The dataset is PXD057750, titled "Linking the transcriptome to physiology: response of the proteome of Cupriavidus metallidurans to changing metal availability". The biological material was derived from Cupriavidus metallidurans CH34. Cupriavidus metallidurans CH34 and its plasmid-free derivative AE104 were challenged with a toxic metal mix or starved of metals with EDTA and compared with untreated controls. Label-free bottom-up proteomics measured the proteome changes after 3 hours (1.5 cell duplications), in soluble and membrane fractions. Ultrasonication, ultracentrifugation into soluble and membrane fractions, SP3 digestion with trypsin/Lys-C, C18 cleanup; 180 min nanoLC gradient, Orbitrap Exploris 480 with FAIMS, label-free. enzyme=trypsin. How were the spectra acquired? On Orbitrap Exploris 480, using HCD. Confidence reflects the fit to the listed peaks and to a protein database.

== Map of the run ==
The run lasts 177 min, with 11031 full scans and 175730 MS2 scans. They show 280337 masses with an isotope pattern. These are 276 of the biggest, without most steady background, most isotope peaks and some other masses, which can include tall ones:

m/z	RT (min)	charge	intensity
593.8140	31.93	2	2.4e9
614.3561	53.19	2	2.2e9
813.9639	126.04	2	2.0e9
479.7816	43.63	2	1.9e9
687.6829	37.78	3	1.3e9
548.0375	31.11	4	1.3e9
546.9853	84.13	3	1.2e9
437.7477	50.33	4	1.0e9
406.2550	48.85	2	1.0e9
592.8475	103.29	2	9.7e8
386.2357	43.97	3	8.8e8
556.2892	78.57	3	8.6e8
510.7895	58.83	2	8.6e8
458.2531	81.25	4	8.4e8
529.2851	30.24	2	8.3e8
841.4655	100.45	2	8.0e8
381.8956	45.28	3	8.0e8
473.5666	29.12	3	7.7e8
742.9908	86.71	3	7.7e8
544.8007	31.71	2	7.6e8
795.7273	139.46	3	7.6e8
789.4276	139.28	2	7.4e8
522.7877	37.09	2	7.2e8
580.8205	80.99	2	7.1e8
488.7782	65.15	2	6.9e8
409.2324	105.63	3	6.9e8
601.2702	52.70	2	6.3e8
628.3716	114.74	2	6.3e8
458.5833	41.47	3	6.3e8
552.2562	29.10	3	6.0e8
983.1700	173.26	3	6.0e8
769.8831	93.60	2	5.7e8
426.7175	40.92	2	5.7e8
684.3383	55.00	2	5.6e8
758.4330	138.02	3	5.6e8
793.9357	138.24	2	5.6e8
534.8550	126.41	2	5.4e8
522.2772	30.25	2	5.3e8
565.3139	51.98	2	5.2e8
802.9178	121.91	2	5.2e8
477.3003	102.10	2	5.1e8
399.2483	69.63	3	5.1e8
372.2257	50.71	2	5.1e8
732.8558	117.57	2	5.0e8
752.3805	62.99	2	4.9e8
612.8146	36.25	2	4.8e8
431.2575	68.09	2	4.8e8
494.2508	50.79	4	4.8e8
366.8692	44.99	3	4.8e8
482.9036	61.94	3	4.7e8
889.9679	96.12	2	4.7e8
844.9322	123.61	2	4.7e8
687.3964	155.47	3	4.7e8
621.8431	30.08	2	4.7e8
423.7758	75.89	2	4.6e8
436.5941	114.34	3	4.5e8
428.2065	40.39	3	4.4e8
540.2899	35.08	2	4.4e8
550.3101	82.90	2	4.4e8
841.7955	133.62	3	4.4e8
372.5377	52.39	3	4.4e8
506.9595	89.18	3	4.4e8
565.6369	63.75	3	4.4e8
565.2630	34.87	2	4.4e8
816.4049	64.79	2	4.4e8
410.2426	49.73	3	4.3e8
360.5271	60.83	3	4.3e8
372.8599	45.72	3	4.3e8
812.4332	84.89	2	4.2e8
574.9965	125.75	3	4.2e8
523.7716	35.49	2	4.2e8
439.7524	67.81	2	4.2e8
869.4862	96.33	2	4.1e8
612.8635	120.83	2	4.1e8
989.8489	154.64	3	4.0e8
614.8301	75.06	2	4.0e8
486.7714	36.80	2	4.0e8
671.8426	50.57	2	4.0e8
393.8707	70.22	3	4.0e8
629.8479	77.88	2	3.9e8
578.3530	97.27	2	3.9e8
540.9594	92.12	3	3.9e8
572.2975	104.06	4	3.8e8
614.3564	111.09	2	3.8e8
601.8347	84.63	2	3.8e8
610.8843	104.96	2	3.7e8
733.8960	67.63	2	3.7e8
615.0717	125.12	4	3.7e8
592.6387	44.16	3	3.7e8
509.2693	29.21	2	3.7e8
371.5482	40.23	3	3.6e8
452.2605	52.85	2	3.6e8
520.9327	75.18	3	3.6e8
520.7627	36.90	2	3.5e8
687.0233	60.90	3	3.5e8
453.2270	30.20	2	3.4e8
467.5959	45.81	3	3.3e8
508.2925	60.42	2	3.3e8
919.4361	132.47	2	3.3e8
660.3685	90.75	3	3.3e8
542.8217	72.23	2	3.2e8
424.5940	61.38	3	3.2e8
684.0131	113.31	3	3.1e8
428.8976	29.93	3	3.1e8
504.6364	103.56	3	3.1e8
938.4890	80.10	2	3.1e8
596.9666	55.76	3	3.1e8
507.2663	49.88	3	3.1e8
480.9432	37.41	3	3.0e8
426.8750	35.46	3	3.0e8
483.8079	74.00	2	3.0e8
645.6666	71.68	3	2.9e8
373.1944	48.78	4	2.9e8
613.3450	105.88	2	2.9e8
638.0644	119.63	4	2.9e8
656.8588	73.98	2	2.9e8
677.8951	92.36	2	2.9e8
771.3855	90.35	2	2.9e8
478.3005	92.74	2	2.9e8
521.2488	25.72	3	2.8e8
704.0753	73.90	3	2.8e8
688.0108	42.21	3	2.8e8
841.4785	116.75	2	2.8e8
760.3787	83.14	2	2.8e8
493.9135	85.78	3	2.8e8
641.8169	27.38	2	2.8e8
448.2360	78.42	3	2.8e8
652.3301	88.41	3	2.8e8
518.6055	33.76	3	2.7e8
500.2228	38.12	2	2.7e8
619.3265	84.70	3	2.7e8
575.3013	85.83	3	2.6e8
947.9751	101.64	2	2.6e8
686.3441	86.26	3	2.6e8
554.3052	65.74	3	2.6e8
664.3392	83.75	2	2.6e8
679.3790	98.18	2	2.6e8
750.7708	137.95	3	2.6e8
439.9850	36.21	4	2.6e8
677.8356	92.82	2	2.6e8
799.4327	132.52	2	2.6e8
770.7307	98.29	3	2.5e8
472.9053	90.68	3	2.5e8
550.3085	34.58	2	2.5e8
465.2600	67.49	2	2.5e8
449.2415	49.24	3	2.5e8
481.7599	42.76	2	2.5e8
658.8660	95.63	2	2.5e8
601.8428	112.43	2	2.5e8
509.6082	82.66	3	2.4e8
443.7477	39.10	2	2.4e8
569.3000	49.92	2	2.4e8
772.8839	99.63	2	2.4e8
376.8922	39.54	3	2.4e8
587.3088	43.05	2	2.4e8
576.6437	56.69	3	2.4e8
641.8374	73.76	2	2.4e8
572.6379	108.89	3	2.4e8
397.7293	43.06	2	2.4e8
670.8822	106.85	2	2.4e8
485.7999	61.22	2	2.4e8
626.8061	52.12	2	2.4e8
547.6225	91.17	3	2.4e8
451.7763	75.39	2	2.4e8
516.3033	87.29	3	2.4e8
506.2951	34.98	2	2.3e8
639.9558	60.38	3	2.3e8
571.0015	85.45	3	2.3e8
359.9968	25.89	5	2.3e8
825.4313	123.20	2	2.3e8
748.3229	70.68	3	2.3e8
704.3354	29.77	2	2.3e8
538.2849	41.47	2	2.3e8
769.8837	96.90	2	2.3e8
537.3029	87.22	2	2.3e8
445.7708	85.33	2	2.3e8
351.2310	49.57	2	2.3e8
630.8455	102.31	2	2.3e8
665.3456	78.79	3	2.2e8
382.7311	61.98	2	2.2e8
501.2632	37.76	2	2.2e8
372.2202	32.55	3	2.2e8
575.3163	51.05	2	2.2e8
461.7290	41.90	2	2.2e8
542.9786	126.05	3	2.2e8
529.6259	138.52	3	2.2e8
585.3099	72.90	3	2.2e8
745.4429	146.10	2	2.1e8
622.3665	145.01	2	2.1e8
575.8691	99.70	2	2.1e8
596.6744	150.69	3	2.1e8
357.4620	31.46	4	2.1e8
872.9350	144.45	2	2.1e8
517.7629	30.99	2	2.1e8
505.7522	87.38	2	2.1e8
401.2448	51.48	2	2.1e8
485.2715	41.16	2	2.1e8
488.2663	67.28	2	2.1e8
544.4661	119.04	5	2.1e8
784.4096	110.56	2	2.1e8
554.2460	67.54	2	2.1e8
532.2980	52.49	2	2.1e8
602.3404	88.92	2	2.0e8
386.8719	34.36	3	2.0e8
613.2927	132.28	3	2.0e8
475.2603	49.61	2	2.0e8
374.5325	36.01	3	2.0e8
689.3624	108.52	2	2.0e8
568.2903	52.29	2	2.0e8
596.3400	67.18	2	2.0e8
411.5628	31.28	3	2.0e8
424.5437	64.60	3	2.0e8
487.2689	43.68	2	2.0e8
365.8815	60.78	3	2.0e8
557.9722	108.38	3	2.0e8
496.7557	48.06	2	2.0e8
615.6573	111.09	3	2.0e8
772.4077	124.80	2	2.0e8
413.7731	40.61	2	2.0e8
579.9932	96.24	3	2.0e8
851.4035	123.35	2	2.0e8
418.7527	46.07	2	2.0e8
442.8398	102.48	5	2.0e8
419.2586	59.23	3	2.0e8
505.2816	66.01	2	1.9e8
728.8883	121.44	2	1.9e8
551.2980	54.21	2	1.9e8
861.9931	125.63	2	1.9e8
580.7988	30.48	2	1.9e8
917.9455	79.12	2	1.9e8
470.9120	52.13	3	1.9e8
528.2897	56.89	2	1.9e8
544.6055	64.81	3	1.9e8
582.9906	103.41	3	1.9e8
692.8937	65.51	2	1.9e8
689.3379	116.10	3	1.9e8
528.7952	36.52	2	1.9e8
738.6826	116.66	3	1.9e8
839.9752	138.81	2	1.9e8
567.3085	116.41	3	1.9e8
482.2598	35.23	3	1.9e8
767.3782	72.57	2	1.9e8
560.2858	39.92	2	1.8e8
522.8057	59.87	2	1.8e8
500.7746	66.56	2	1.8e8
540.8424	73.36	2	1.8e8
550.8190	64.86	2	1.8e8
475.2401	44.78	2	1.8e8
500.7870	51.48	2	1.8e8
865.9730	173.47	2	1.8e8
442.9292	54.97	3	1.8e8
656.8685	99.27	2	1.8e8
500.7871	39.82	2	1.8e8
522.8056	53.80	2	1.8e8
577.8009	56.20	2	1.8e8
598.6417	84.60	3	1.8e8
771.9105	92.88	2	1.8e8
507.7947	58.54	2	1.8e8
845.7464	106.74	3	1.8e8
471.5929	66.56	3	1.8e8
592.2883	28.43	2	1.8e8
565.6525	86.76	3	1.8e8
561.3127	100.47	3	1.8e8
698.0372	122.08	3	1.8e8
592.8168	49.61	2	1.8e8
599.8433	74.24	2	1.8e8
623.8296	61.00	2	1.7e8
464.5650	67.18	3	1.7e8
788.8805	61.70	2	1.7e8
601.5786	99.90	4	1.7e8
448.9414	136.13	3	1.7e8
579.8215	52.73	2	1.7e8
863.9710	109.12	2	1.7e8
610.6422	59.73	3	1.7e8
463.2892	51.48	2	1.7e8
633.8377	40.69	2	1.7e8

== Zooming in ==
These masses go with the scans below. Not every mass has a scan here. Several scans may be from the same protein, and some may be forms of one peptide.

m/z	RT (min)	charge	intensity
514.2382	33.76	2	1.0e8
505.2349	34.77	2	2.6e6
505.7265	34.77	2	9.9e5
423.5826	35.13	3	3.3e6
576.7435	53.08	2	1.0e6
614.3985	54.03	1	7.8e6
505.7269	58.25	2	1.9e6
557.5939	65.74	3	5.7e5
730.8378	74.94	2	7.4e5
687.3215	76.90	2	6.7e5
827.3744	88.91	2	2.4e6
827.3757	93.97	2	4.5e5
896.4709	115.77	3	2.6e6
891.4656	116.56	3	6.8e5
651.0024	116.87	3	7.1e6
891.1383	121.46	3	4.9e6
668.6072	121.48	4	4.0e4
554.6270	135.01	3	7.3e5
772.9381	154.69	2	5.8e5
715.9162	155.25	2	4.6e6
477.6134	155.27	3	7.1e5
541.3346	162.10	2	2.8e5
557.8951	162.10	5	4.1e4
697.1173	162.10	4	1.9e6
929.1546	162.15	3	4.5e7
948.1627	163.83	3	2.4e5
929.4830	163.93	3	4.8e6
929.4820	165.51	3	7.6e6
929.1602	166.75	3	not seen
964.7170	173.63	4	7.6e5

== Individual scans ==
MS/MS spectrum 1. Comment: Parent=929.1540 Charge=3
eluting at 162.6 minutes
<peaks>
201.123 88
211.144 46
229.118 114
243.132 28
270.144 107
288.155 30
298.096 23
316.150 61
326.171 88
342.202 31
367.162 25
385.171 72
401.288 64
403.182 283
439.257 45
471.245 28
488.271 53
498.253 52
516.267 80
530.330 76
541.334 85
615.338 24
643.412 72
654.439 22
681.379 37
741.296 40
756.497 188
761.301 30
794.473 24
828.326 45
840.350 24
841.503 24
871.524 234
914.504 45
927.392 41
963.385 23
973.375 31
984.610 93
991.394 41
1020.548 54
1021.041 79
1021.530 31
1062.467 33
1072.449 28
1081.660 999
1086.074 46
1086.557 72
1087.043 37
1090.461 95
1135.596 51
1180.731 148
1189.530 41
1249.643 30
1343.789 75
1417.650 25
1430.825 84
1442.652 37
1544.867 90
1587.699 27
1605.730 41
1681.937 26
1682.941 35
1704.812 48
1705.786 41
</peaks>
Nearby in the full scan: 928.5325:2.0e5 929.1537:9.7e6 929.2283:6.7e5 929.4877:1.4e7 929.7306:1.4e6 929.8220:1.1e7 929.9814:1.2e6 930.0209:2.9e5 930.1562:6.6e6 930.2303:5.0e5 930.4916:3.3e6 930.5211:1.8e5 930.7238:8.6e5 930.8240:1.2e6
Plausible peptides:
  SSIDIVSLEC[Carbamidomethyl]HNSYVPIDLIELIR | almost certain, 99%
Protein: 5-methyltetrahydropteroyltriglutamate-homocysteine methyltransferase (metE, Q1LD42)
Ions assigned: y3 (401.288) | y4 (530.330) | y5 (643.412) | y6 (756.497) | y7 (871.524) | y8 (984.610) | y9 (1081.660) | y9^2+ (541.334) | y10 (1180.731) | y11 (1343.789) | y12 (1430.825) | y13 (1544.867) | y14 (1681.937) | y18^2+ (1086.074) | y19^2+ (1135.596) | b3 (288.155) | b4 (403.182) | b5 (516.267) | b6 (615.338) | b13 (1442.652) | b14 (1605.730) | b22^2+ (1249.643) | b3-18 (270.144) | b4-18 (385.171) | b5-18 (498.253) | b14-18 (1587.699) | a5 (488.271) | SI internal (201.123) | PI internal (211.144) | ID internal (229.118) | LE internal (243.132) | C[Carbamidomethyl]H internal (298.096) | SID internal (316.150) | PID internal (326.171) | IDI internal (342.202) | PIDL internal (439.257) | DLIE internal (471.245) | PIDLIE internal (681.379) | y14 M+1 (1682.941)

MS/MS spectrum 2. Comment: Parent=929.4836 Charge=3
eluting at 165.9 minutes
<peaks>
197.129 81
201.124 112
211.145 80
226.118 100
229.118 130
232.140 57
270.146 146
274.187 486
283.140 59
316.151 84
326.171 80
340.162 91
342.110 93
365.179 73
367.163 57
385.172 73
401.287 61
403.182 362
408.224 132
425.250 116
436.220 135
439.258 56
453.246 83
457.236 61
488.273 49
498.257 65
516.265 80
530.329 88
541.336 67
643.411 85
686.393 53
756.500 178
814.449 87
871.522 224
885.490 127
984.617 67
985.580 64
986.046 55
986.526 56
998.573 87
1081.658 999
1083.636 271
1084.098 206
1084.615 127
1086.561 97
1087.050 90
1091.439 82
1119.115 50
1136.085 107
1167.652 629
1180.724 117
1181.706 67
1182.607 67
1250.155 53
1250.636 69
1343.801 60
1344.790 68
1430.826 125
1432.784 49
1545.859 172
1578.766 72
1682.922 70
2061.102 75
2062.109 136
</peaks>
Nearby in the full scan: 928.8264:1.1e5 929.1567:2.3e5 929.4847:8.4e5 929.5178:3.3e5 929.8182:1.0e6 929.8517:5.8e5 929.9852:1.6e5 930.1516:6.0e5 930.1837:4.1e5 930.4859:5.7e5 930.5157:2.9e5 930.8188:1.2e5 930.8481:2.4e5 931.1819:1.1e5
Compared with scan 1, this peptide measures about 0.99 Da heavier. Shared peaks include that scan's y6, y7, y8, y9, y9^2+, y10, y11 and y12. Shifted by that mass, divided by the ion's charge: scan 1's y13 to 1545.859, y14 to 1682.922, y18^2+ to 1086.561, y19^2+ to 1136.085.
Plausible peptides:
  SSIDIVSLEC[Carbamidomethyl]HN[Deamidated]SYVPIDLIELIR | almost certain, 98%
Protein: 5-methyltetrahydropteroyltriglutamate-homocysteine methyltransferase (metE, Q1LD42)
Ions assigned: y3 (401.287) | y4 (530.329) | y5 (643.411) | y6 (756.500) | y7 (871.522) | y8 (984.617) | y9 (1081.658) | y9^2+ (541.336) | y10 (1180.724) | y11 (1343.801) | y12 (1430.826) | y13 (1545.859) | y14 (1682.922) | y18^2+ (1086.561) | y19^2+ (1136.085) | y21^2+ (1250.155) | b4 (403.182) | b5 (516.265) | b3-18 (270.146) | b4-18 (385.172) | b5-18 (498.257) | a5 (488.273) | VP internal (197.129) | SI internal (201.124) | PI internal (211.145) | ID internal (229.118) | SID internal (316.151) | PID internal (326.171) | PIDL internal (439.258)

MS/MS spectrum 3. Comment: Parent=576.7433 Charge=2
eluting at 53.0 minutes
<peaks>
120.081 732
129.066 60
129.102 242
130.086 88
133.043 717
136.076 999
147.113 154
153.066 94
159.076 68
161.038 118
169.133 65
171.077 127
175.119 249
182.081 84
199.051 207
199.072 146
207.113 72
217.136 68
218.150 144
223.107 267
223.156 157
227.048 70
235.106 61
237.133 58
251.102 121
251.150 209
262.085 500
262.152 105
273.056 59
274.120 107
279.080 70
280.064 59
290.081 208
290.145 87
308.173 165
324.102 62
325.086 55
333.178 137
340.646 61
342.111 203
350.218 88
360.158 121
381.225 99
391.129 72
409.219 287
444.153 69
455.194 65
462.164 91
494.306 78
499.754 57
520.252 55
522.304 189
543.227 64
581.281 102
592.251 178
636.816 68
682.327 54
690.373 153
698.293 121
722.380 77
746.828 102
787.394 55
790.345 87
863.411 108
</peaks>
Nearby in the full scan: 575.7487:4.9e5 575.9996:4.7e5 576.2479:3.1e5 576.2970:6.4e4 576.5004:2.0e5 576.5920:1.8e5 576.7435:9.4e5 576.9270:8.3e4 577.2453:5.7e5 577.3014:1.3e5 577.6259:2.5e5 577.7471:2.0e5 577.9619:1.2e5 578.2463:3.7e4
Plausible peptides:
  C[Carbamidomethyl]ETAVHIC[Carbamidomethyl]Y | almost certain, 99%
Protein: 5-methyltetrahydropteroyltriglutamate-homocysteine methyltransferase (metE, Q1LD42)
Ions assigned: y1 (182.081) | y2 (342.111) | y3 (455.194) | y4 (592.251) | y7 (863.411) | b2 (290.081) | b3 (391.129) | b4 (462.164) | b6 (698.293) | y2-18 (324.102) | b4-18 (444.153) | b5-18 (543.227) | b6-18^2+ (340.646) | a1 (133.043) | a2 (262.085) | AVH internal (308.173) | VHI internal (350.218) | TAVH internal (409.219) | immonium Y (136.076)

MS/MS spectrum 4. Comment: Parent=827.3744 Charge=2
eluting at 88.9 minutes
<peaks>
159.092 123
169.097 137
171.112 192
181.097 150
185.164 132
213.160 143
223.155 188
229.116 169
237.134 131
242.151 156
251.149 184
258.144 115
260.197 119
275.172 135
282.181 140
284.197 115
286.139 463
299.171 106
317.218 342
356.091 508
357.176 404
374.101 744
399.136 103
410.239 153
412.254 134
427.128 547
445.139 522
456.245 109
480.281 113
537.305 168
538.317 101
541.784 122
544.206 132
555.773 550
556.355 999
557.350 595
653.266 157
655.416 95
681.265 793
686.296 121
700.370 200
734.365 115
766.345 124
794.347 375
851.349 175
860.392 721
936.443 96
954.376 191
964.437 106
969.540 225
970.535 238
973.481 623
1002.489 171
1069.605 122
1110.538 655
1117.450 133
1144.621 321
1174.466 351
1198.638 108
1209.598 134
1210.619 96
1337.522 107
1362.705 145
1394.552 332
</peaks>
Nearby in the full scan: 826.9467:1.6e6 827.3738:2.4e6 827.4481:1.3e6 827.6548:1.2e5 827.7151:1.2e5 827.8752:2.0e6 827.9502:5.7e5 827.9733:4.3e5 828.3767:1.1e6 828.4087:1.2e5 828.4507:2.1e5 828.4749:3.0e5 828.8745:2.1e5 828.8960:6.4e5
Plausible peptides:
  C[Pyro-carbamidomethyl]ETAVHIC[Carbamidomethyl]YGYGIK | more likely than not, 70%
Protein: 5-methyltetrahydropteroyltriglutamate-homocysteine methyltransferase (metE, Q1LD42), if the peptide is right
Ions assigned: y2 (260.197) | y3 (317.218) | y4 (480.281) | y5 (537.305) | y6 (700.370) | y7 (860.392) | y8 (973.481) | y9 (1110.538) | y9^2+ (555.773) | y10 (1209.598) | b3 (374.101) | b4 (445.139) | b5 (544.206) | b6 (681.265) | b7 (794.347) | b8 (954.376) | b9 (1117.450) | b10 (1174.466) | b11 (1337.522) | b12 (1394.552) | b3-18 (356.091) | b4-18 (427.128) | a6 (653.266) | AV internal (171.112) | HI-28 internal (223.155) | VH internal (237.134) | HI internal (251.149)

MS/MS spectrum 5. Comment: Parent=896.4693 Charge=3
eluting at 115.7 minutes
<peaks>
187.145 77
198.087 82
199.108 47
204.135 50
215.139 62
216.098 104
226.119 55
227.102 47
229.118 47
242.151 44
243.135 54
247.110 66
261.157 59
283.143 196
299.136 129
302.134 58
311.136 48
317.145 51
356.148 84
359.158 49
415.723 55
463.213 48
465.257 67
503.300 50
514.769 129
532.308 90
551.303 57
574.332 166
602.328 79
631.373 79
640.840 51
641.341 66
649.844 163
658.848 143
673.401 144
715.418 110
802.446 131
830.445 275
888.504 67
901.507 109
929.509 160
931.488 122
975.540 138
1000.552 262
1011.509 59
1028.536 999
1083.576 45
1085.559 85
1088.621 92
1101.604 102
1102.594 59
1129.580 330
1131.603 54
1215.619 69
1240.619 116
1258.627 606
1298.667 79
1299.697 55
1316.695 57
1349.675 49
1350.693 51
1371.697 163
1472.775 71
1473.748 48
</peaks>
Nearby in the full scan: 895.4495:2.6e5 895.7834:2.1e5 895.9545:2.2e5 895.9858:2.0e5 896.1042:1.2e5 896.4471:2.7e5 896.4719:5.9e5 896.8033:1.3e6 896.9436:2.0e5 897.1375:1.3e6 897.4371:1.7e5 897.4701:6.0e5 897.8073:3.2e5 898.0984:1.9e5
Plausible peptides:
  KVM[Oxidation]VGAIDVATNTIETPEEVANTLR | almost certain, 99%
Protein: 5-methyltetrahydropteroyltriglutamate-homocysteine methyltransferase (metE, Q1LD42)
Ions assigned: y4 (503.300) | y5 (574.332) | y6 (673.401) | y7 (802.446) | y8 (931.488) | y9 (1028.536) | y9^2+ (514.769) | y10 (1129.580) | y11 (1258.627) | y12 (1371.697) | y13 (1472.775) | b6 (602.328) | b7 (715.418) | b8 (830.445) | b8^2+ (415.723) | b9 (929.509) | b9^2+ (465.257) | b10 (1000.552) | b11 (1101.604) | b11^2+ (551.303) | b12 (1215.619) | b13 (1316.695) | b13^2+ (658.848) | y9-17 (1011.509) | y11-18 (1240.619) | b11-18 (1083.576) | b13-18 (1298.667) | b13-18^2+ (649.844) | TI-28 internal (187.145) | TN-18 internal (198.087) | TP internal (199.108) | TI internal (215.139) | TN internal (216.098) | PE internal (227.102) | ID internal (229.118) | GAI internal (242.151) | IE internal (243.135) | VM[Oxidation] internal (247.110) | TNT-18 internal (299.136) | TNT internal (317.145) | PEE internal (356.148)

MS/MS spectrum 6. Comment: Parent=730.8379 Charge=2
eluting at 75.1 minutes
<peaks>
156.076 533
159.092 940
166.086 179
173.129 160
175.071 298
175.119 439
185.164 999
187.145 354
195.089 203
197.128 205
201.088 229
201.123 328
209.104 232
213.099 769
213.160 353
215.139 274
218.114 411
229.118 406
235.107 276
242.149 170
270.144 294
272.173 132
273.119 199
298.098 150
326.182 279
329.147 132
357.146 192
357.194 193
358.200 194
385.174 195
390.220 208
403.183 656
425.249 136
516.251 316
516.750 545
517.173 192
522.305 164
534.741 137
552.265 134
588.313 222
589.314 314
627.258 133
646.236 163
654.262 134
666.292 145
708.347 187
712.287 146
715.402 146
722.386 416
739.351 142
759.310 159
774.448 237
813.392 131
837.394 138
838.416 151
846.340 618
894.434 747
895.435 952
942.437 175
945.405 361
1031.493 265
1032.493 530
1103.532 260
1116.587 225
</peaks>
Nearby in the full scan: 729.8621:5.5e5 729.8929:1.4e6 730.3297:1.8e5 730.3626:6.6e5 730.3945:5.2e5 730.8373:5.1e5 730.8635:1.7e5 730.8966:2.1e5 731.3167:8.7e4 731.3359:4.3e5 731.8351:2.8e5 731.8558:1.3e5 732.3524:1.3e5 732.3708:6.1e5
Plausible peptides:
  SSIDIVSLEC[Carbamidomethyl]HNS | almost certain, 99%
Protein: 5-methyltetrahydropteroyltriglutamate-homocysteine methyltransferase (metE, Q1LD42)
Ions assigned: y3 (357.146) | y4 (517.173) | y5 (646.236) | y6 (759.310) | y7 (846.340) | y8 (945.405) | b2 (175.071) | b4 (403.183) | b3-18 (270.144) | b4-18 (385.174)

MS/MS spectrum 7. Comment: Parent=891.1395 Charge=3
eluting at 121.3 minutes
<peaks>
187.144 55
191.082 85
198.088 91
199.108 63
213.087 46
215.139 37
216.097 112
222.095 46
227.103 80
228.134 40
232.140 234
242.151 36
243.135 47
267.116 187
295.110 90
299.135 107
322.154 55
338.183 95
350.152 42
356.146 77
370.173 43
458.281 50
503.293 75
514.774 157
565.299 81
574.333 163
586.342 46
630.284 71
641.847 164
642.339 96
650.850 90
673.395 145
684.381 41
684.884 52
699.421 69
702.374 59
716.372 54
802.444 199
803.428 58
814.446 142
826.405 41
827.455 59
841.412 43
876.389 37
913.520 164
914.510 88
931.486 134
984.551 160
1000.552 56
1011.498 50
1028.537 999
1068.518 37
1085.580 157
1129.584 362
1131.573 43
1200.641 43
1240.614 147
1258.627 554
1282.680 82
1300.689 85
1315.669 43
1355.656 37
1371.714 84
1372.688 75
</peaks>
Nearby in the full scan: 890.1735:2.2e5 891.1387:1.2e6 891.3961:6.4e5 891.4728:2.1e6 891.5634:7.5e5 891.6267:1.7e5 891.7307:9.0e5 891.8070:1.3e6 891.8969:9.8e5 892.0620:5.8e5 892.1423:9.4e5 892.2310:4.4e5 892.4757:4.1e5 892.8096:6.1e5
Relative to scan 5, the neutral mass is about 15.99 Da lighter. The peaks in common include scan 5's y6, y7, y8, y9, y9^2+, y10, y11 and y12. Moved by the same mass: that scan's b6 to 586.342, b7 to 699.421, b8 to 814.446, b9 to 913.520, b10 to 984.551.
Plausible peptides:
  KVMVGAIDVATNTIETPEEVANTLR | almost certain, 99%
Protein: 5-methyltetrahydropteroyltriglutamate-homocysteine methyltransferase (metE, Q1LD42)
Ions assigned: y4 (503.293) | y5 (574.333) | y6 (673.395) | y7 (802.444) | y8 (931.486) | y9 (1028.537) | y9^2+ (514.774) | y10 (1129.584) | y10^2+ (565.299) | y11 (1258.627) | y12 (1371.714) | b4 (458.281) | b6 (586.342) | b7 (699.421) | b8 (814.446) | b9 (913.520) | b10 (984.551) | b13 (1300.689) | b13^2+ (650.850) | y9-17 (1011.498) | y11-18 (1240.614) | b13-18 (1282.680) | b13-18^2+ (641.847) | b13-17^2+ (642.339) | TI-28 internal (187.144) | TN-18 internal (198.088) | TP internal (199.108) | TI internal (215.139) | TN internal (216.097) | PE internal (227.103) | VGA internal (228.134) | GAI internal (242.151) | IE internal (243.135) | PEE internal (356.146)

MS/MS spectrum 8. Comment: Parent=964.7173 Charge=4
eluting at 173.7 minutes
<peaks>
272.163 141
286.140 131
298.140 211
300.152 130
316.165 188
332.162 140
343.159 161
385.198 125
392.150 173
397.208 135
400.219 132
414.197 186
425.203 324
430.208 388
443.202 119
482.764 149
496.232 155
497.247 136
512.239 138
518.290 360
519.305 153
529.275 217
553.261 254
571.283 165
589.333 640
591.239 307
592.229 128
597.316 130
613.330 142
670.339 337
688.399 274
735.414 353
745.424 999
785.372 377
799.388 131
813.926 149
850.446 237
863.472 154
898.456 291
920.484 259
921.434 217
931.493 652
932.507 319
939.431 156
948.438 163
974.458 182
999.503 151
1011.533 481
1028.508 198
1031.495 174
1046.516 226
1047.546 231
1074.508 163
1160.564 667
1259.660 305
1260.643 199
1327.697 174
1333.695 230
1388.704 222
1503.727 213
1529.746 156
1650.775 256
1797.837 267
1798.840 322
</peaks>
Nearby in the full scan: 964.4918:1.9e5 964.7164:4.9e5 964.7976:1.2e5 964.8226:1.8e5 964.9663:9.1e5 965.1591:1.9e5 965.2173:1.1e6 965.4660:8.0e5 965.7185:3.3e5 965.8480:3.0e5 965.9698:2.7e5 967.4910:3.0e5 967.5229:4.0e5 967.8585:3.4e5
Plausible peptides:
  ELEAAGVDIIQFDEPAFNVFFDEVNDWGVATLER | almost certain, 99%
Protein: 5-methyltetrahydropteroyltriglutamate-homocysteine methyltransferase (metE, Q1LD42)
Ions assigned: y4 (518.290) | y5 (589.333) | y6 (688.399) | y7 (745.424) | y8 (931.493) | y9 (1046.516) | y10 (1160.564) | y11 (1259.660) | y12 (1388.704) | y13 (1503.727) | y14 (1650.775) | y15 (1797.837) | b6 (571.283) | b7 (670.339) | b8 (785.372) | b9 (898.456) | b10 (1011.533) | y3-17 (400.219) | y9-18 (1028.508) | y32-17^2+ (1798.840) | b4-18 (425.203) | b5-18 (496.232) | b6-18 (553.261) | VAT internal (272.163) | EPA internal (298.140) | PAF internal (316.165) | EVN internal (343.159) | PAFN internal (430.208) | PAFNV internal (529.275)

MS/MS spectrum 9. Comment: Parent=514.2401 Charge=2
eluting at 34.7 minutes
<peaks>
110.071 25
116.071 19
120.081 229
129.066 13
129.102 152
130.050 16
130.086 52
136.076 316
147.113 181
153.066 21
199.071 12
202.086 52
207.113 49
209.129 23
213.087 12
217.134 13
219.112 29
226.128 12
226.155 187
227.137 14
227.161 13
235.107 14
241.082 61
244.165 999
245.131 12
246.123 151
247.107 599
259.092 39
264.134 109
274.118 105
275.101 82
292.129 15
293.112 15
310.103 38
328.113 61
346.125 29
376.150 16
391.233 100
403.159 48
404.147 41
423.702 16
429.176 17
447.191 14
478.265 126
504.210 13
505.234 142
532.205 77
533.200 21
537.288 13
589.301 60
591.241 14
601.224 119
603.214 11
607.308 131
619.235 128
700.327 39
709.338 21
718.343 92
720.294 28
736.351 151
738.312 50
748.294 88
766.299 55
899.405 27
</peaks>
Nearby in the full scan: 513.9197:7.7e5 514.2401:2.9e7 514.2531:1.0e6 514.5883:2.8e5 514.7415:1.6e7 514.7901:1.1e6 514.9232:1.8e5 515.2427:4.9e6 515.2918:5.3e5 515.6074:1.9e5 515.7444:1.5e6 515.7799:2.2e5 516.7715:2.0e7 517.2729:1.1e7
Plausible peptides:
  QYEESFPK | almost certain, 99%
Protein: 5-methyltetrahydropteroyltriglutamate-homocysteine methyltransferase (metE, Q1LD42)
Ions assigned: y1 (147.113) | y2 (244.165) | y3 (391.233) | y4 (478.265) | y5 (607.308) | y6 (736.351) | y7 (899.405) | b2 (292.129) | y1-18 (129.102) | y1-17 (130.086) | y2-18 (226.155) | y2-17 (227.137) | y5-18 (589.301) | y6-18 (718.343) | b2-18 (274.118) | b2-17 (275.101) | b3-18 (403.159) | b3-17 (404.147) | b4-18 (532.205) | b5-18 (619.235) | b6-18 (766.299) | a2 (264.134) | precursor-18^2+ (505.234) | SF-28 internal (207.113) | SF internal (235.107) | EE-18 internal (241.082) | EE internal (259.092) | YE internal (293.112) | EES-18 internal (328.113) | EES internal (346.125) | immonium F (120.081) | immonium Y (136.076)

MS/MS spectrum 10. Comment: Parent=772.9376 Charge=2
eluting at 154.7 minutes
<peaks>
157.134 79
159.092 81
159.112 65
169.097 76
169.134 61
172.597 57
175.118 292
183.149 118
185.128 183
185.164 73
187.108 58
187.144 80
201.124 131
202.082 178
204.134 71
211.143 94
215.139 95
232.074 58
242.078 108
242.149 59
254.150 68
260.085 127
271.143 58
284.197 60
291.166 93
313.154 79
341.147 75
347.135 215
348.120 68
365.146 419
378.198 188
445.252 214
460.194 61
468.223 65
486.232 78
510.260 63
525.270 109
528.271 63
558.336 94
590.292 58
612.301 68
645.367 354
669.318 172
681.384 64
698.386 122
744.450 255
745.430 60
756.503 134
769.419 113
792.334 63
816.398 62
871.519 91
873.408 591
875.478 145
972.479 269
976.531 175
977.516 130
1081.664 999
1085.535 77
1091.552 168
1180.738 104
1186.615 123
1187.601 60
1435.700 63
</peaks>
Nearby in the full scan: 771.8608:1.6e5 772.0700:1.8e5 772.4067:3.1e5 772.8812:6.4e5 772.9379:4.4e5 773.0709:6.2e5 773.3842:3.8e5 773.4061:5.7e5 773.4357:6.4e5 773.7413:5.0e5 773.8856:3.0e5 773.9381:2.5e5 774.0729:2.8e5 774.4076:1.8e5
Against scan 1, the neutral mass is about 1240.58 Da lighter. The peaks in common include that scan's y6, y7, y9 and y10. Moved by the same mass: scan 1's b14 to 365.146 (b3 here).
Plausible peptides:
  NSYVPIDLIELIR | almost certain, 99%
Protein: 5-methyltetrahydropteroyltriglutamate-homocysteine methyltransferase (metE, Q1LD42)
Ions assigned: y1 (175.118) | y6 (756.503) | y7 (871.519) | y9 (1081.664) | y10 (1180.738) | b2 (202.082) | b3 (365.146) | b3-18 (347.135) | b3-17 (348.120) | PIDLIE internal (681.384)

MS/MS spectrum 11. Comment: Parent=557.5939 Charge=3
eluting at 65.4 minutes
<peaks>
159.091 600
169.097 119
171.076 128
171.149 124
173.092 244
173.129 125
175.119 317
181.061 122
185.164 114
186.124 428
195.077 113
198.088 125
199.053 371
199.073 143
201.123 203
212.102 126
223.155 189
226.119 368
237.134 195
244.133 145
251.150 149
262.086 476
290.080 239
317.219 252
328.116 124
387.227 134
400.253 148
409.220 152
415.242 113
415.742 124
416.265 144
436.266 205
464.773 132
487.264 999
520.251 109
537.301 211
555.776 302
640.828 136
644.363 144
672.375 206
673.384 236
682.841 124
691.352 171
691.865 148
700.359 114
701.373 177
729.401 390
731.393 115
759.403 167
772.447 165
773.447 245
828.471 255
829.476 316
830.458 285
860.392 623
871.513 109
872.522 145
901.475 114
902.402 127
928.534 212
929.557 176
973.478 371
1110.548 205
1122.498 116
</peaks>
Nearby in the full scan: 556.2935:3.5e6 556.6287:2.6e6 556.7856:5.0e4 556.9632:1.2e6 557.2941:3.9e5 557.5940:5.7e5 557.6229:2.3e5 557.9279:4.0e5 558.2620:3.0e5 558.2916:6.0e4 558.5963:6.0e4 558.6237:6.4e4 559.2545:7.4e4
Against scan 3, this peptide measures about 518.29 Da heavier. The peaks in common include that scan's b2. Moved by the same mass: scan 3's y1 to 700.359 (y6 here), y2 to 860.392 (y7 here), y3 to 973.478 (y8 here), y4 to 1110.548 (y9 here).
Plausible peptides:
  C[Carbamidomethyl]ETAVHIC[Carbamidomethyl]YGYGIK | almost certain, 99%
Protein: 5-methyltetrahydropteroyltriglutamate-homocysteine methyltransferase (metE, Q1LD42)
Ions assigned: y3 (317.219) | y5 (537.301) | y6 (700.359) | y7 (860.392) | y8 (973.478) | y9 (1110.548) | y9^2+ (555.776) | y11^2+ (640.828) | y12^2+ (691.352) | b2 (290.080) | y12-17^2+ (682.841) | a2 (262.086) | TAVH internal (409.220)

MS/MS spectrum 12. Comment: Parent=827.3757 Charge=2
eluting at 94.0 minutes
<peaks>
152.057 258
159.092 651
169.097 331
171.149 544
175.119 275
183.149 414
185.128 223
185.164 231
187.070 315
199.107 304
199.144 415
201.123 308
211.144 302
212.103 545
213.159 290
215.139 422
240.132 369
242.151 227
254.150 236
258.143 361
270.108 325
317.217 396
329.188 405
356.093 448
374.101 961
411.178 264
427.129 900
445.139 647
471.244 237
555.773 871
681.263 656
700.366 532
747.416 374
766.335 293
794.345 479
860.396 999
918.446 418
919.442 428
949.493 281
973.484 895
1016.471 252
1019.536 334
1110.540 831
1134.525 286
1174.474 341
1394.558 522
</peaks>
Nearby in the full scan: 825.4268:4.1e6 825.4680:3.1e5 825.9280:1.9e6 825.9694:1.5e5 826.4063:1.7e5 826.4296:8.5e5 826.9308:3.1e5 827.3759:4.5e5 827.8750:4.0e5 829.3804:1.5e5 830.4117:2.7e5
Against scan 11, this peptide measures about 17.02 Da lighter. The peaks in common include that scan's y3, y6, y7, y8, y9 and y9^2+.
Plausible peptides:
  C[Pyro-carbamidomethyl]ETAVHIC[Carbamidomethyl]YGYGIK | more likely than not, 70%
Protein: 5-methyltetrahydropteroyltriglutamate-homocysteine methyltransferase (metE, Q1LD42), if the peptide is right
Ions assigned: y3 (317.217) | y6 (700.366) | y7 (860.396) | y8 (973.484) | y9 (1110.540) | y9^2+ (555.773) | b3 (374.101) | b4 (445.139) | b6 (681.263) | b7 (794.345) | b10 (1174.474) | b12 (1394.558) | b3-18 (356.093) | b4-18 (427.129) | HIC[Carbamidomethyl] internal (411.178)

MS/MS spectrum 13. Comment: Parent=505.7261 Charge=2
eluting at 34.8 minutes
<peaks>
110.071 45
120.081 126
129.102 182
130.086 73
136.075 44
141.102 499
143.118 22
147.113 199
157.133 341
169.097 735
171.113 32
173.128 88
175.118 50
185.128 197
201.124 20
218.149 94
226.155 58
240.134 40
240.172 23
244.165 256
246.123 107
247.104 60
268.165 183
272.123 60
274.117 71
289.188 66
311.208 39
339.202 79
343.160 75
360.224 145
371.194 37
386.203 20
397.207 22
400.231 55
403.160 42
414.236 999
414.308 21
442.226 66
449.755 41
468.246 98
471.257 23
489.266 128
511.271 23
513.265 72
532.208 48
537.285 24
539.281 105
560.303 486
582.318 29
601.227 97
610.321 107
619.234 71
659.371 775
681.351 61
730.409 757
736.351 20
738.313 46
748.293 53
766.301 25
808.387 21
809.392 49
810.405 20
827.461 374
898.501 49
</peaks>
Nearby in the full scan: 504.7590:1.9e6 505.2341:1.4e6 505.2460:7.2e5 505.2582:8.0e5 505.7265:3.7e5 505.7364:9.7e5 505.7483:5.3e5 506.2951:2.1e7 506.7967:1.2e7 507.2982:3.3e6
Relative to scan 9, this peptide measures about 17.03 Da lighter. Recurring here: that scan's y1, y2 and y6.
Plausible peptides:
  [Gln->pyro-Glu]-QYEESFPK | highly likely, 90%
Protein: 5-methyltetrahydropteroyltriglutamate-homocysteine methyltransferase (metE, Q1LD42)
Ions assigned: y1 (147.113) | y2 (244.165) | y6 (736.351) | y1-18 (129.102) | y1-17 (130.086) | y2-18 (226.155) | a2 (247.104) | immonium F (120.081) | immonium Y (136.075)
Another precursor seems to contribute: IAPAVAEAAAK/2 at m/z 506.30, with b2 (185.128) | y2 (218.149) | y3 (289.188) | y4 (360.224) | y5 (489.266) | y6 (560.303) | y7 (659.371) | y8 (730.409) | y9 (827.461) | y10 (898.501)

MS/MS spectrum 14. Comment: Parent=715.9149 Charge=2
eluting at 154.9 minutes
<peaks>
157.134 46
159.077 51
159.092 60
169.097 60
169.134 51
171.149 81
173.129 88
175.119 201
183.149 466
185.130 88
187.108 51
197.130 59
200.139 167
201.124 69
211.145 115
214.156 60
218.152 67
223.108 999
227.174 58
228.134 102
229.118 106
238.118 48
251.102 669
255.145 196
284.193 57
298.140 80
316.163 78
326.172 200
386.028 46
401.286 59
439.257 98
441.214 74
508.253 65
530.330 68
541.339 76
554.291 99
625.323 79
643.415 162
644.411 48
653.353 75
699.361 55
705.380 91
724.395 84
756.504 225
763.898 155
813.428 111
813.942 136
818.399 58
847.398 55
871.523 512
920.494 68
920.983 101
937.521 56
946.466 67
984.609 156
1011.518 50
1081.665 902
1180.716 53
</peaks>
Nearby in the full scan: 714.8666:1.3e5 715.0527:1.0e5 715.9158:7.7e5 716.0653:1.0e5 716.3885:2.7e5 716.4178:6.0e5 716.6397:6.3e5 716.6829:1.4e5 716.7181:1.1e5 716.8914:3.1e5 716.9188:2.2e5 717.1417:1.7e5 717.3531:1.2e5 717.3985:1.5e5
Relative to scan 10, the neutral mass is about 114.05 Da lighter. Shared peaks include that scan's y1, y6, y7, y9 and y10. Shifted by that mass: scan 10's b3 to 251.102 (b2 here).
Plausible peptides:
  SYVPIDLIELIR | almost certain, 99%
Protein: 5-methyltetrahydropteroyltriglutamate-homocysteine methyltransferase (metE, Q1LD42)
Ions assigned: y1 (175.119) | y3 (401.286) | y4 (530.330) | y5 (643.415) | y6 (756.504) | y7 (871.523) | y8 (984.609) | y9 (1081.665) | y9^2+ (541.339) | y10 (1180.716) | b2 (251.102) | a2 (223.108) | VP-28 internal (169.134) | PI-28 internal (183.149) | VP internal (197.130) | ID-28 internal (201.124) | PI internal (211.145) | LI internal (227.174) | ID internal (229.118) | PID internal (326.172) | PIDL internal (439.257)

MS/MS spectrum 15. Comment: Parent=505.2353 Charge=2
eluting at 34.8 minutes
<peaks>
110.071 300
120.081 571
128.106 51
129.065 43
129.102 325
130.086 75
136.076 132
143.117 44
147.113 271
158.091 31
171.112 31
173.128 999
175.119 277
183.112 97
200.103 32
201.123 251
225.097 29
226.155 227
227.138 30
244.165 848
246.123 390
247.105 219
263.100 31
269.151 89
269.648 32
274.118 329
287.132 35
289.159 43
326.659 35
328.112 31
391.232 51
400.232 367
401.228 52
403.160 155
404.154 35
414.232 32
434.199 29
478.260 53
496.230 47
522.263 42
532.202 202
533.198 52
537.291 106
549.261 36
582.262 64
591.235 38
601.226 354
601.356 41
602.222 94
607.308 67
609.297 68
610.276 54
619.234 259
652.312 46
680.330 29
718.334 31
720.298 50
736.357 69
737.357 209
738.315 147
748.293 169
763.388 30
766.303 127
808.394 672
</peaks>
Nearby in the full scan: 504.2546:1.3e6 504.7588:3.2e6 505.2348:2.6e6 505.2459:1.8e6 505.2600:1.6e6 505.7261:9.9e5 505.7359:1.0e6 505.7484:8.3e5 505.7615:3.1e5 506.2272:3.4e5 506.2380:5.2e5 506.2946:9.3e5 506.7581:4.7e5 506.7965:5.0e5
Plausible peptides:
  QYE[Dehydrated]ESFPK | about even, 40%
Protein: 5-methyltetrahydropteroyltriglutamate-homocysteine methyltransferase (metE, Q1LD42), if the peptide is right
Ions assigned: y1 (147.113) | y2 (244.165) | y3 (391.232) | y4 (478.260) | y5 (607.308) | y6 (718.334) | b3 (403.160) | b4 (532.202) | b5 (619.234) | b6 (766.303) | y1-18 (129.102) | y1-17 (130.086) | y2-18 (226.155) | y2-17 (227.138) | b2-18 (274.118) | b5-18 (601.226) | b6-18 (748.293) | a5 (591.235) | precursor-18^2+ (496.230) | E[Dehydrated]ES internal (328.112) | immonium F (120.081) | immonium Y (136.076)

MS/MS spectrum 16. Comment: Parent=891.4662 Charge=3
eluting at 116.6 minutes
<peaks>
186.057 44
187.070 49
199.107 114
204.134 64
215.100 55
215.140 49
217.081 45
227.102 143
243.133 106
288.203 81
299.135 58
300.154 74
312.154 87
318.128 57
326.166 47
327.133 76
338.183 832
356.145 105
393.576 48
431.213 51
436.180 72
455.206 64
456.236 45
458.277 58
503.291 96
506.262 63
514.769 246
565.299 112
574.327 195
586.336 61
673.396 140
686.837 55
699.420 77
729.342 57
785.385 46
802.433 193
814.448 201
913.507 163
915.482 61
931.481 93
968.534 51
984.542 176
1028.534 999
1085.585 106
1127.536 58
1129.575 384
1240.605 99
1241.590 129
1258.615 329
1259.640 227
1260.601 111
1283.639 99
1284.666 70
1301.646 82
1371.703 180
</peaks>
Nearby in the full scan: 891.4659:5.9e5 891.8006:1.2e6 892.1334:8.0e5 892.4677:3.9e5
Relative to scan 7, the neutral mass is about 0.98 Da heavier. Recurring here: scan 7's y7, y8, y9, y9^2+, y10, y10^2+, y11 and y12. Shifted by that mass: scan 7's b13 to 1301.646.
Plausible peptides:
  KVMVGAIDVATN[Deamidated]TIETPEEVANTLR | highly likely, 85%
  KVMVGAIDVATNTIETPEEVANTLR as its M+1 isotope | less likely, 5%
Protein: 5-methyltetrahydropteroyltriglutamate-homocysteine methyltransferase (metE, Q1LD42)
Ions assigned under the best match: y2 (288.203) | y4 (503.291) | y5 (574.327) | y6 (673.396) | y7 (802.433) | y8 (931.481) | y9 (1028.534) | y9^2+ (514.769) | y10 (1129.575) | y10^2+ (565.299) | y11 (1258.615) | y12 (1371.703) | b4 (458.277) | b6 (586.336) | b7 (699.420) | b8 (814.448) | b9 (913.507) | b10 (984.542) | b11 (1085.585) | b13 (1301.646) | y9-17^2+ (506.262) | y11-18 (1240.605) | y11-17 (1241.590) | y14-18^2+ (785.385) | b13-18 (1283.639) | b13-17 (1284.666) | TP internal (199.107) | DV internal (215.100) | TN[Deamidated] internal (217.081) | PE internal (227.102) | IE internal (243.133) | AID internal (300.154) | TN[Deamidated]T internal (318.128) | PEE internal (356.145) | TN[Deamidated]TI internal (431.213)

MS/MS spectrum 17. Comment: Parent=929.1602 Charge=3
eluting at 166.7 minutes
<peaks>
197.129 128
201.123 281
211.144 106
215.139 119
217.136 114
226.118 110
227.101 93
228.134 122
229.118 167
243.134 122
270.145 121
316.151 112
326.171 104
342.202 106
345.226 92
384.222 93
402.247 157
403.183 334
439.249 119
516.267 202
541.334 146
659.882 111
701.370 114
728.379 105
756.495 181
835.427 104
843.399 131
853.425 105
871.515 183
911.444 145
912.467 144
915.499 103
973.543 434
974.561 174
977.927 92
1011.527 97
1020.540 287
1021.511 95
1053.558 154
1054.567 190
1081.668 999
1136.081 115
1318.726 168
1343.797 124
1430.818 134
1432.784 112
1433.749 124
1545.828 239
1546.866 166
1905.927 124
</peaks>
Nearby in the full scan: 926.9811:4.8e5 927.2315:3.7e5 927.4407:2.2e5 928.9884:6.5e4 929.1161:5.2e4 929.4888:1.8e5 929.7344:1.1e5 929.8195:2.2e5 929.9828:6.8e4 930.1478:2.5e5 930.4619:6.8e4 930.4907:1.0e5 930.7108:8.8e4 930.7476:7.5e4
Same precursor as scan 1, but 4 min later. The peaks in common include that scan's b4, b5, y6, y7, y9, y9^2+, y11 and y12.
Plausible peptides:
  SSIDIVSLEC[Carbamidomethyl]HNSYVPIDLIELIR | highly likely, 90%
Protein: 5-methyltetrahydropteroyltriglutamate-homocysteine methyltransferase (metE, Q1LD42)
Ions assigned: y6 (756.495) | y7 (871.515) | y9 (1081.668) | y9^2+ (541.334) | y11 (1343.797) | y12 (1430.818) | b4 (403.183) | b5 (516.267) | y15-18^2+ (912.467) | b3-18 (270.145) | SID internal (316.151) | PID internal (326.171) | IDI internal (342.202)

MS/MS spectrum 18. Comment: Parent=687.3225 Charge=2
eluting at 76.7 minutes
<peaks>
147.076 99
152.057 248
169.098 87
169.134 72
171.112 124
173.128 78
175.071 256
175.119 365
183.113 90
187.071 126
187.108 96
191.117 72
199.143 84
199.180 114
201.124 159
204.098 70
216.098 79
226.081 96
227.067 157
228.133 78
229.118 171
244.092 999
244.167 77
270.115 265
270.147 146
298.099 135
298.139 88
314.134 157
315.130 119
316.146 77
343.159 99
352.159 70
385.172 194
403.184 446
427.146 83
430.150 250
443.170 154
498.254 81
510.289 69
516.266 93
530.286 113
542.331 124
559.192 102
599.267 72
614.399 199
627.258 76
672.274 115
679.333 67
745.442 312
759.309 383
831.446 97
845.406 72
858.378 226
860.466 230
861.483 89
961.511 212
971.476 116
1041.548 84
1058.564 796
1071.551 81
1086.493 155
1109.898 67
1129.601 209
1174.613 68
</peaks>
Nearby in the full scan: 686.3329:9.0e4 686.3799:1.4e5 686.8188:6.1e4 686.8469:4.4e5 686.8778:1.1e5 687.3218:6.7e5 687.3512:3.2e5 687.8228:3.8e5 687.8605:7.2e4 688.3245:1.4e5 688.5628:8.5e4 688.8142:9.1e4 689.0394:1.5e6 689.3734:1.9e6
Relative to scan 6, this peptide measures about 87.03 Da lighter. The peaks in common include scan 6's b2 and b4. Moved by the same mass: that scan's y3 to 270.115 (y2 here), y4 to 430.150 (y3 here), y5 to 559.192 (y4 here), y6 to 672.274 (y5 here), y7 to 759.309 (y6 here).
Plausible peptides:
  SSIDIVSLEC[Carbamidomethyl]HN | almost certain, 99%
Protein: 5-methyltetrahydropteroyltriglutamate-homocysteine methyltransferase (metE, Q1LD42)
Ions assigned: y2 (270.115) | y3 (430.150) | y4 (559.192) | y5 (672.274) | y6 (759.309) | y7 (858.378) | y8 (971.476) | y9 (1086.493) | b2 (175.071) | b4 (403.184) | b5 (516.266) | b3-18 (270.147) | b4-18 (385.172) | b5-18 (498.254) | a2 (147.076)

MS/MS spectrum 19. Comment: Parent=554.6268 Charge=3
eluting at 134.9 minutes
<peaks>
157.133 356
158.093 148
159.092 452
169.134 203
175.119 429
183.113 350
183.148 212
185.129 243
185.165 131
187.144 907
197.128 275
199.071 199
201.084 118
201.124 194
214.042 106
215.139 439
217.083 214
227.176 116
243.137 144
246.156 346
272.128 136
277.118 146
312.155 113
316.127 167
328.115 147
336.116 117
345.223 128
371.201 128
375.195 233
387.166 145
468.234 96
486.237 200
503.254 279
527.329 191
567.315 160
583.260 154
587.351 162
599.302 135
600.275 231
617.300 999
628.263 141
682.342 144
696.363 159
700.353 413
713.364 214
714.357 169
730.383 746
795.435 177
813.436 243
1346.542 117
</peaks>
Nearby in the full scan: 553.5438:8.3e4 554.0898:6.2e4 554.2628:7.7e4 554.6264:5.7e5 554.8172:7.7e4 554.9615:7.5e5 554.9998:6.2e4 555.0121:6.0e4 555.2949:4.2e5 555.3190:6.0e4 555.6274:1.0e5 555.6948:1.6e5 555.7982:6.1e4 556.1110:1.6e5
Plausible peptides:
  LAWEFATILNQEAR | almost certain, 99%
Protein: 5-methyltetrahydropteroyltriglutamate-homocysteine methyltransferase (metE, Q1LD42)
Ions assigned: y1 (175.119) | y2 (246.156) | y3 (375.195) | y4 (503.254) | y5 (617.300) | y6 (730.383) | b2 (185.129) | b3 (371.201) | y1-17 (158.093) | y4-17 (486.237) | y5-17 (600.275) | y6-17 (713.364) | b6-18 (700.353) | a2 (157.133) | TI-28 internal (187.144) | TI-18 internal (197.128) | TI internal (215.139) | IL internal (227.176) | EF internal (277.118) | WE internal (316.127) | AWE internal (387.166) | immonium W (159.092)

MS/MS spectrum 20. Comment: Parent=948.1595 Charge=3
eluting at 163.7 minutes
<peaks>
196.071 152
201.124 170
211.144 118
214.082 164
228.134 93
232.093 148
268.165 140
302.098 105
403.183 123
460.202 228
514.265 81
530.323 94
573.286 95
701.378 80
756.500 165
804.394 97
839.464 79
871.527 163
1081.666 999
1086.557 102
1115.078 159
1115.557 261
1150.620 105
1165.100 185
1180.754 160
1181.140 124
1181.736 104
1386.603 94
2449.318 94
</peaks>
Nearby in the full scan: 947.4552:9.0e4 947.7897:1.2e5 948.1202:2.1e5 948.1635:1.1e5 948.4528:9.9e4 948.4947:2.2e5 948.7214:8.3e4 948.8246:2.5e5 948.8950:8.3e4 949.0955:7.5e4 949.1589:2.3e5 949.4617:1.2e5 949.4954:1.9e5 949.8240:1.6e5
Plausible peptides:
  [Carbamidomethyl]-SSIDIVSLEC[Carbamidomethyl]HNSYVPIDLIELIR | about even, 40%
Protein: 5-methyltetrahydropteroyltriglutamate-homocysteine methyltransferase (metE, Q1LD42), if the peptide is right
Ions assigned: y4 (530.323) | y6 (756.500) | y7 (871.527) | y9 (1081.666) | b2 (232.093) | b4 (460.202) | b5 (573.286) | b2-18 (214.082) | SI internal (201.124) | PI internal (211.144)

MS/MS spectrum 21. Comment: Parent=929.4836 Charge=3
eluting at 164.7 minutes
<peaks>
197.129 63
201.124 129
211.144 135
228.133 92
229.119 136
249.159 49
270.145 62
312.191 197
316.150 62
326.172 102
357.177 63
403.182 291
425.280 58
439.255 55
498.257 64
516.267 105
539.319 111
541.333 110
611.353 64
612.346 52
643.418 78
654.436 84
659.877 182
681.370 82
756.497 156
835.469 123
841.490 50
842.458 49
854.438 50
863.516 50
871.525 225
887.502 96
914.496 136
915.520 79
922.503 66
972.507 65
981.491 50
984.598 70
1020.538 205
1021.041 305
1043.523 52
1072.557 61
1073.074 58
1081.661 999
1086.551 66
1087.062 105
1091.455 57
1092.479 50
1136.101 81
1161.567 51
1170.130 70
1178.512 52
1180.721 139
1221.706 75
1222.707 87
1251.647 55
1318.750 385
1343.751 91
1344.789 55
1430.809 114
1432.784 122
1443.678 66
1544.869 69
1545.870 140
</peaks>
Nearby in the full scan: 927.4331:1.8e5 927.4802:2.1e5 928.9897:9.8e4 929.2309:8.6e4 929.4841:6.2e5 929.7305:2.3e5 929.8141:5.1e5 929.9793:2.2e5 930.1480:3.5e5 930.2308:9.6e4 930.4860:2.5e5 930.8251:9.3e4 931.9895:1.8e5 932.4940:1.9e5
The same precursor as scan 2. The peaks in common include scan 2's y8, y9, y9^2+, y10, y12, y13, y18^2+ and y19^2+.
Plausible peptides:
  SSIDIVSLEC[Carbamidomethyl]HN[Deamidated]SYVPIDLIELIR | more likely than not, 75%
Protein: 5-methyltetrahydropteroyltriglutamate-homocysteine methyltransferase (metE, Q1LD42), if the peptide is right
Ions assigned: y5 (643.418) | y6 (756.497) | y7 (871.525) | y8 (984.598) | y9 (1081.661) | y9^2+ (541.333) | y10 (1180.721) | y12 (1430.809) | y13 (1545.870) | y18^2+ (1086.551) | y19^2+ (1136.101) | b4 (403.182) | b5 (516.267) | b3-18 (270.145) | b5-18 (498.257) | SID internal (316.150) | PID internal (326.172) | PIDL internal (439.255) | y18^2+ M+1 (1087.062)

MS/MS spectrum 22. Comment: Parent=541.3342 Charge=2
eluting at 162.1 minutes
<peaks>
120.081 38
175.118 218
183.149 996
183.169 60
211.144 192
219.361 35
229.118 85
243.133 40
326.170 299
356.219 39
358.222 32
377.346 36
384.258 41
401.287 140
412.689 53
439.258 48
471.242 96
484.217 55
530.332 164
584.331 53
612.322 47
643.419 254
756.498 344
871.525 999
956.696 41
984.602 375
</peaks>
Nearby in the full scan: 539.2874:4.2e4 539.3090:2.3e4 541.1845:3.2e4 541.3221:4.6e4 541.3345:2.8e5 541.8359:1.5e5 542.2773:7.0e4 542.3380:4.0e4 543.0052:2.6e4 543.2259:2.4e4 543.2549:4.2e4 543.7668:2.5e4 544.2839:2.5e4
Relative to scan 14, the neutral mass is about 349.16 Da lighter. Shared peaks include that scan's y1, y3, y4, y5, y6, y7 and y8.
Plausible peptides:
  PIDLIELIR | almost certain, 99%
Protein: 5-methyltetrahydropteroyltriglutamate-homocysteine methyltransferase (metE, Q1LD42)
Ions assigned: y1 (175.118) | y3 (401.287) | y4 (530.332) | y5 (643.419) | y6 (756.498) | y7 (871.525) | y8 (984.602) | b2 (211.144) | b3 (326.170) | b4 (439.258) | y3-17 (384.258) | a2 (183.149) | ID internal (229.118) | IE internal (243.133) | LIE internal (356.219) | DLIE internal (471.242)

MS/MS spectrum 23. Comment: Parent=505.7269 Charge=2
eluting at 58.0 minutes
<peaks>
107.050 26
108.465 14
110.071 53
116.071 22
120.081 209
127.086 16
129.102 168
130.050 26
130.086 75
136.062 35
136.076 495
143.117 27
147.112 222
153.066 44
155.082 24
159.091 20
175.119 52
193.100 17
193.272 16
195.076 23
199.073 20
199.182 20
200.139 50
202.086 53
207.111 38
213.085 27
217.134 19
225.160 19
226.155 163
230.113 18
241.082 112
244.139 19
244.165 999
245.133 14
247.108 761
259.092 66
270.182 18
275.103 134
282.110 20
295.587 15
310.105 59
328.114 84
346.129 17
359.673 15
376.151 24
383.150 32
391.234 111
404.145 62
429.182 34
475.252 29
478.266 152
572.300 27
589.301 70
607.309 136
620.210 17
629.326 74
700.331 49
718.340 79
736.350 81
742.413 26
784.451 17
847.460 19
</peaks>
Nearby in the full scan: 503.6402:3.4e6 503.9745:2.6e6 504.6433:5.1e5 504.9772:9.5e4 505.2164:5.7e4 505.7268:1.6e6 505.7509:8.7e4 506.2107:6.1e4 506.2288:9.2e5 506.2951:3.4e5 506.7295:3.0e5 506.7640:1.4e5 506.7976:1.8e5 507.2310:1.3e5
The same precursor as scan 13, but 23 min later. Recurring here: that scan's y1, y2 and y6.
Plausible peptides:
  [Gln->pyro-Glu]-QYEESFPK | almost certain, 99%
Protein: 5-methyltetrahydropteroyltriglutamate-homocysteine methyltransferase (metE, Q1LD42)
Ions assigned: y1 (147.112) | y2 (244.165) | y3 (391.234) | y4 (478.266) | y5 (607.309) | y6 (736.350) | b2 (275.103) | b3 (404.145) | y1-18 (129.102) | y1-17 (130.086) | y2-18 (226.155) | y5-18 (589.301) | y6-18 (718.340) | y6-18^2+ (359.673) | a2 (247.108) | a3 (376.151) | EE-18 internal (241.082) | EE internal (259.092) | immonium F (120.081) | immonium Y (136.076)

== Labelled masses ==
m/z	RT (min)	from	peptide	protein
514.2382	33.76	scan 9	QYEESFPK	metE
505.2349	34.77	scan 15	QYE[Dehydrated]ESFPK (only a guess)	metE, if the peptide is right
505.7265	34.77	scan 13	[Gln->pyro-Glu]-QYEESFPK	metE
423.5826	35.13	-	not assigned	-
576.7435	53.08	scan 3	C[Carbamidomethyl]ETAVHIC[Carbamidomethyl]Y	metE
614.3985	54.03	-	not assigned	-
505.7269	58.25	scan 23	[Gln->pyro-Glu]-QYEESFPK	metE
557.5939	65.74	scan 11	C[Carbamidomethyl]ETAVHIC[Carbamidomethyl]YGYGIK	metE
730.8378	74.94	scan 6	SSIDIVSLEC[Carbamidomethyl]HNS	metE
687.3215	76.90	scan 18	SSIDIVSLEC[Carbamidomethyl]HN	metE
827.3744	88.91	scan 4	C[Pyro-carbamidomethyl]ETAVHIC[Carbamidomethyl]YGYGIK (uncertain)	metE, if the peptide is right
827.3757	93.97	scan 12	C[Pyro-carbamidomethyl]ETAVHIC[Carbamidomethyl]YGYGIK (uncertain)	metE, if the peptide is right
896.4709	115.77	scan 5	KVM[Oxidation]VGAIDVATNTIETPEEVANTLR	metE
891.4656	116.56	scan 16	KVMVGAIDVATN[Deamidated]TIETPEEVANTLR	metE
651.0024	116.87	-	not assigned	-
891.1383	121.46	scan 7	KVMVGAIDVATNTIETPEEVANTLR	metE
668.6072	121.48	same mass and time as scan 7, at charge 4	KVMVGAIDVATNTIETPEEVANTLR	metE
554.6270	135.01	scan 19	LAWEFATILNQEAR	metE
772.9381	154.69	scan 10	NSYVPIDLIELIR	metE
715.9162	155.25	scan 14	SYVPIDLIELIR	metE
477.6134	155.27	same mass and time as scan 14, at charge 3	SYVPIDLIELIR	metE
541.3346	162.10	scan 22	PIDLIELIR	metE
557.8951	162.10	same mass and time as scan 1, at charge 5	SSIDIVSLEC[Carbamidomethyl]HNSYVPIDLIELIR	metE
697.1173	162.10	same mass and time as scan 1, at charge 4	SSIDIVSLEC[Carbamidomethyl]HNSYVPIDLIELIR	metE
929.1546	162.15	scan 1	SSIDIVSLEC[Carbamidomethyl]HNSYVPIDLIELIR	metE
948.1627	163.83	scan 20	[Carbamidomethyl]-SSIDIVSLEC[Carbamidomethyl]HNSYVPIDLIELIR (only a guess)	metE, if the peptide is right
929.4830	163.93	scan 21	SSIDIVSLEC[Carbamidomethyl]HN[Deamidated]SYVPIDLIELIR (uncertain)	metE, if the peptide is right
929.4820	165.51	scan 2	SSIDIVSLEC[Carbamidomethyl]HN[Deamidated]SYVPIDLIELIR	metE
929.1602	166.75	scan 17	SSIDIVSLEC[Carbamidomethyl]HNSYVPIDLIELIR	metE
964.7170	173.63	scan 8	ELEAAGVDIIQFDEPAFNVFFDEVNDWGVATLER	metE

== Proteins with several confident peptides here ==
- Scans 1, 2, 3, 5, 6, 7, 8, 9, 10, 11, 13, 14, 16, 17, 18, 19, 22 and 23: 12 peptides of 5-methyltetrahydropteroyltriglutamate-homocysteine methyltransferase (metE, Q1LD42). These scans cover residues 152-199, 206-219, 234-241, 245-268 and 271-295 of its 342 residues. Scans 4, 12, 15, 20 and 21 may belong here too.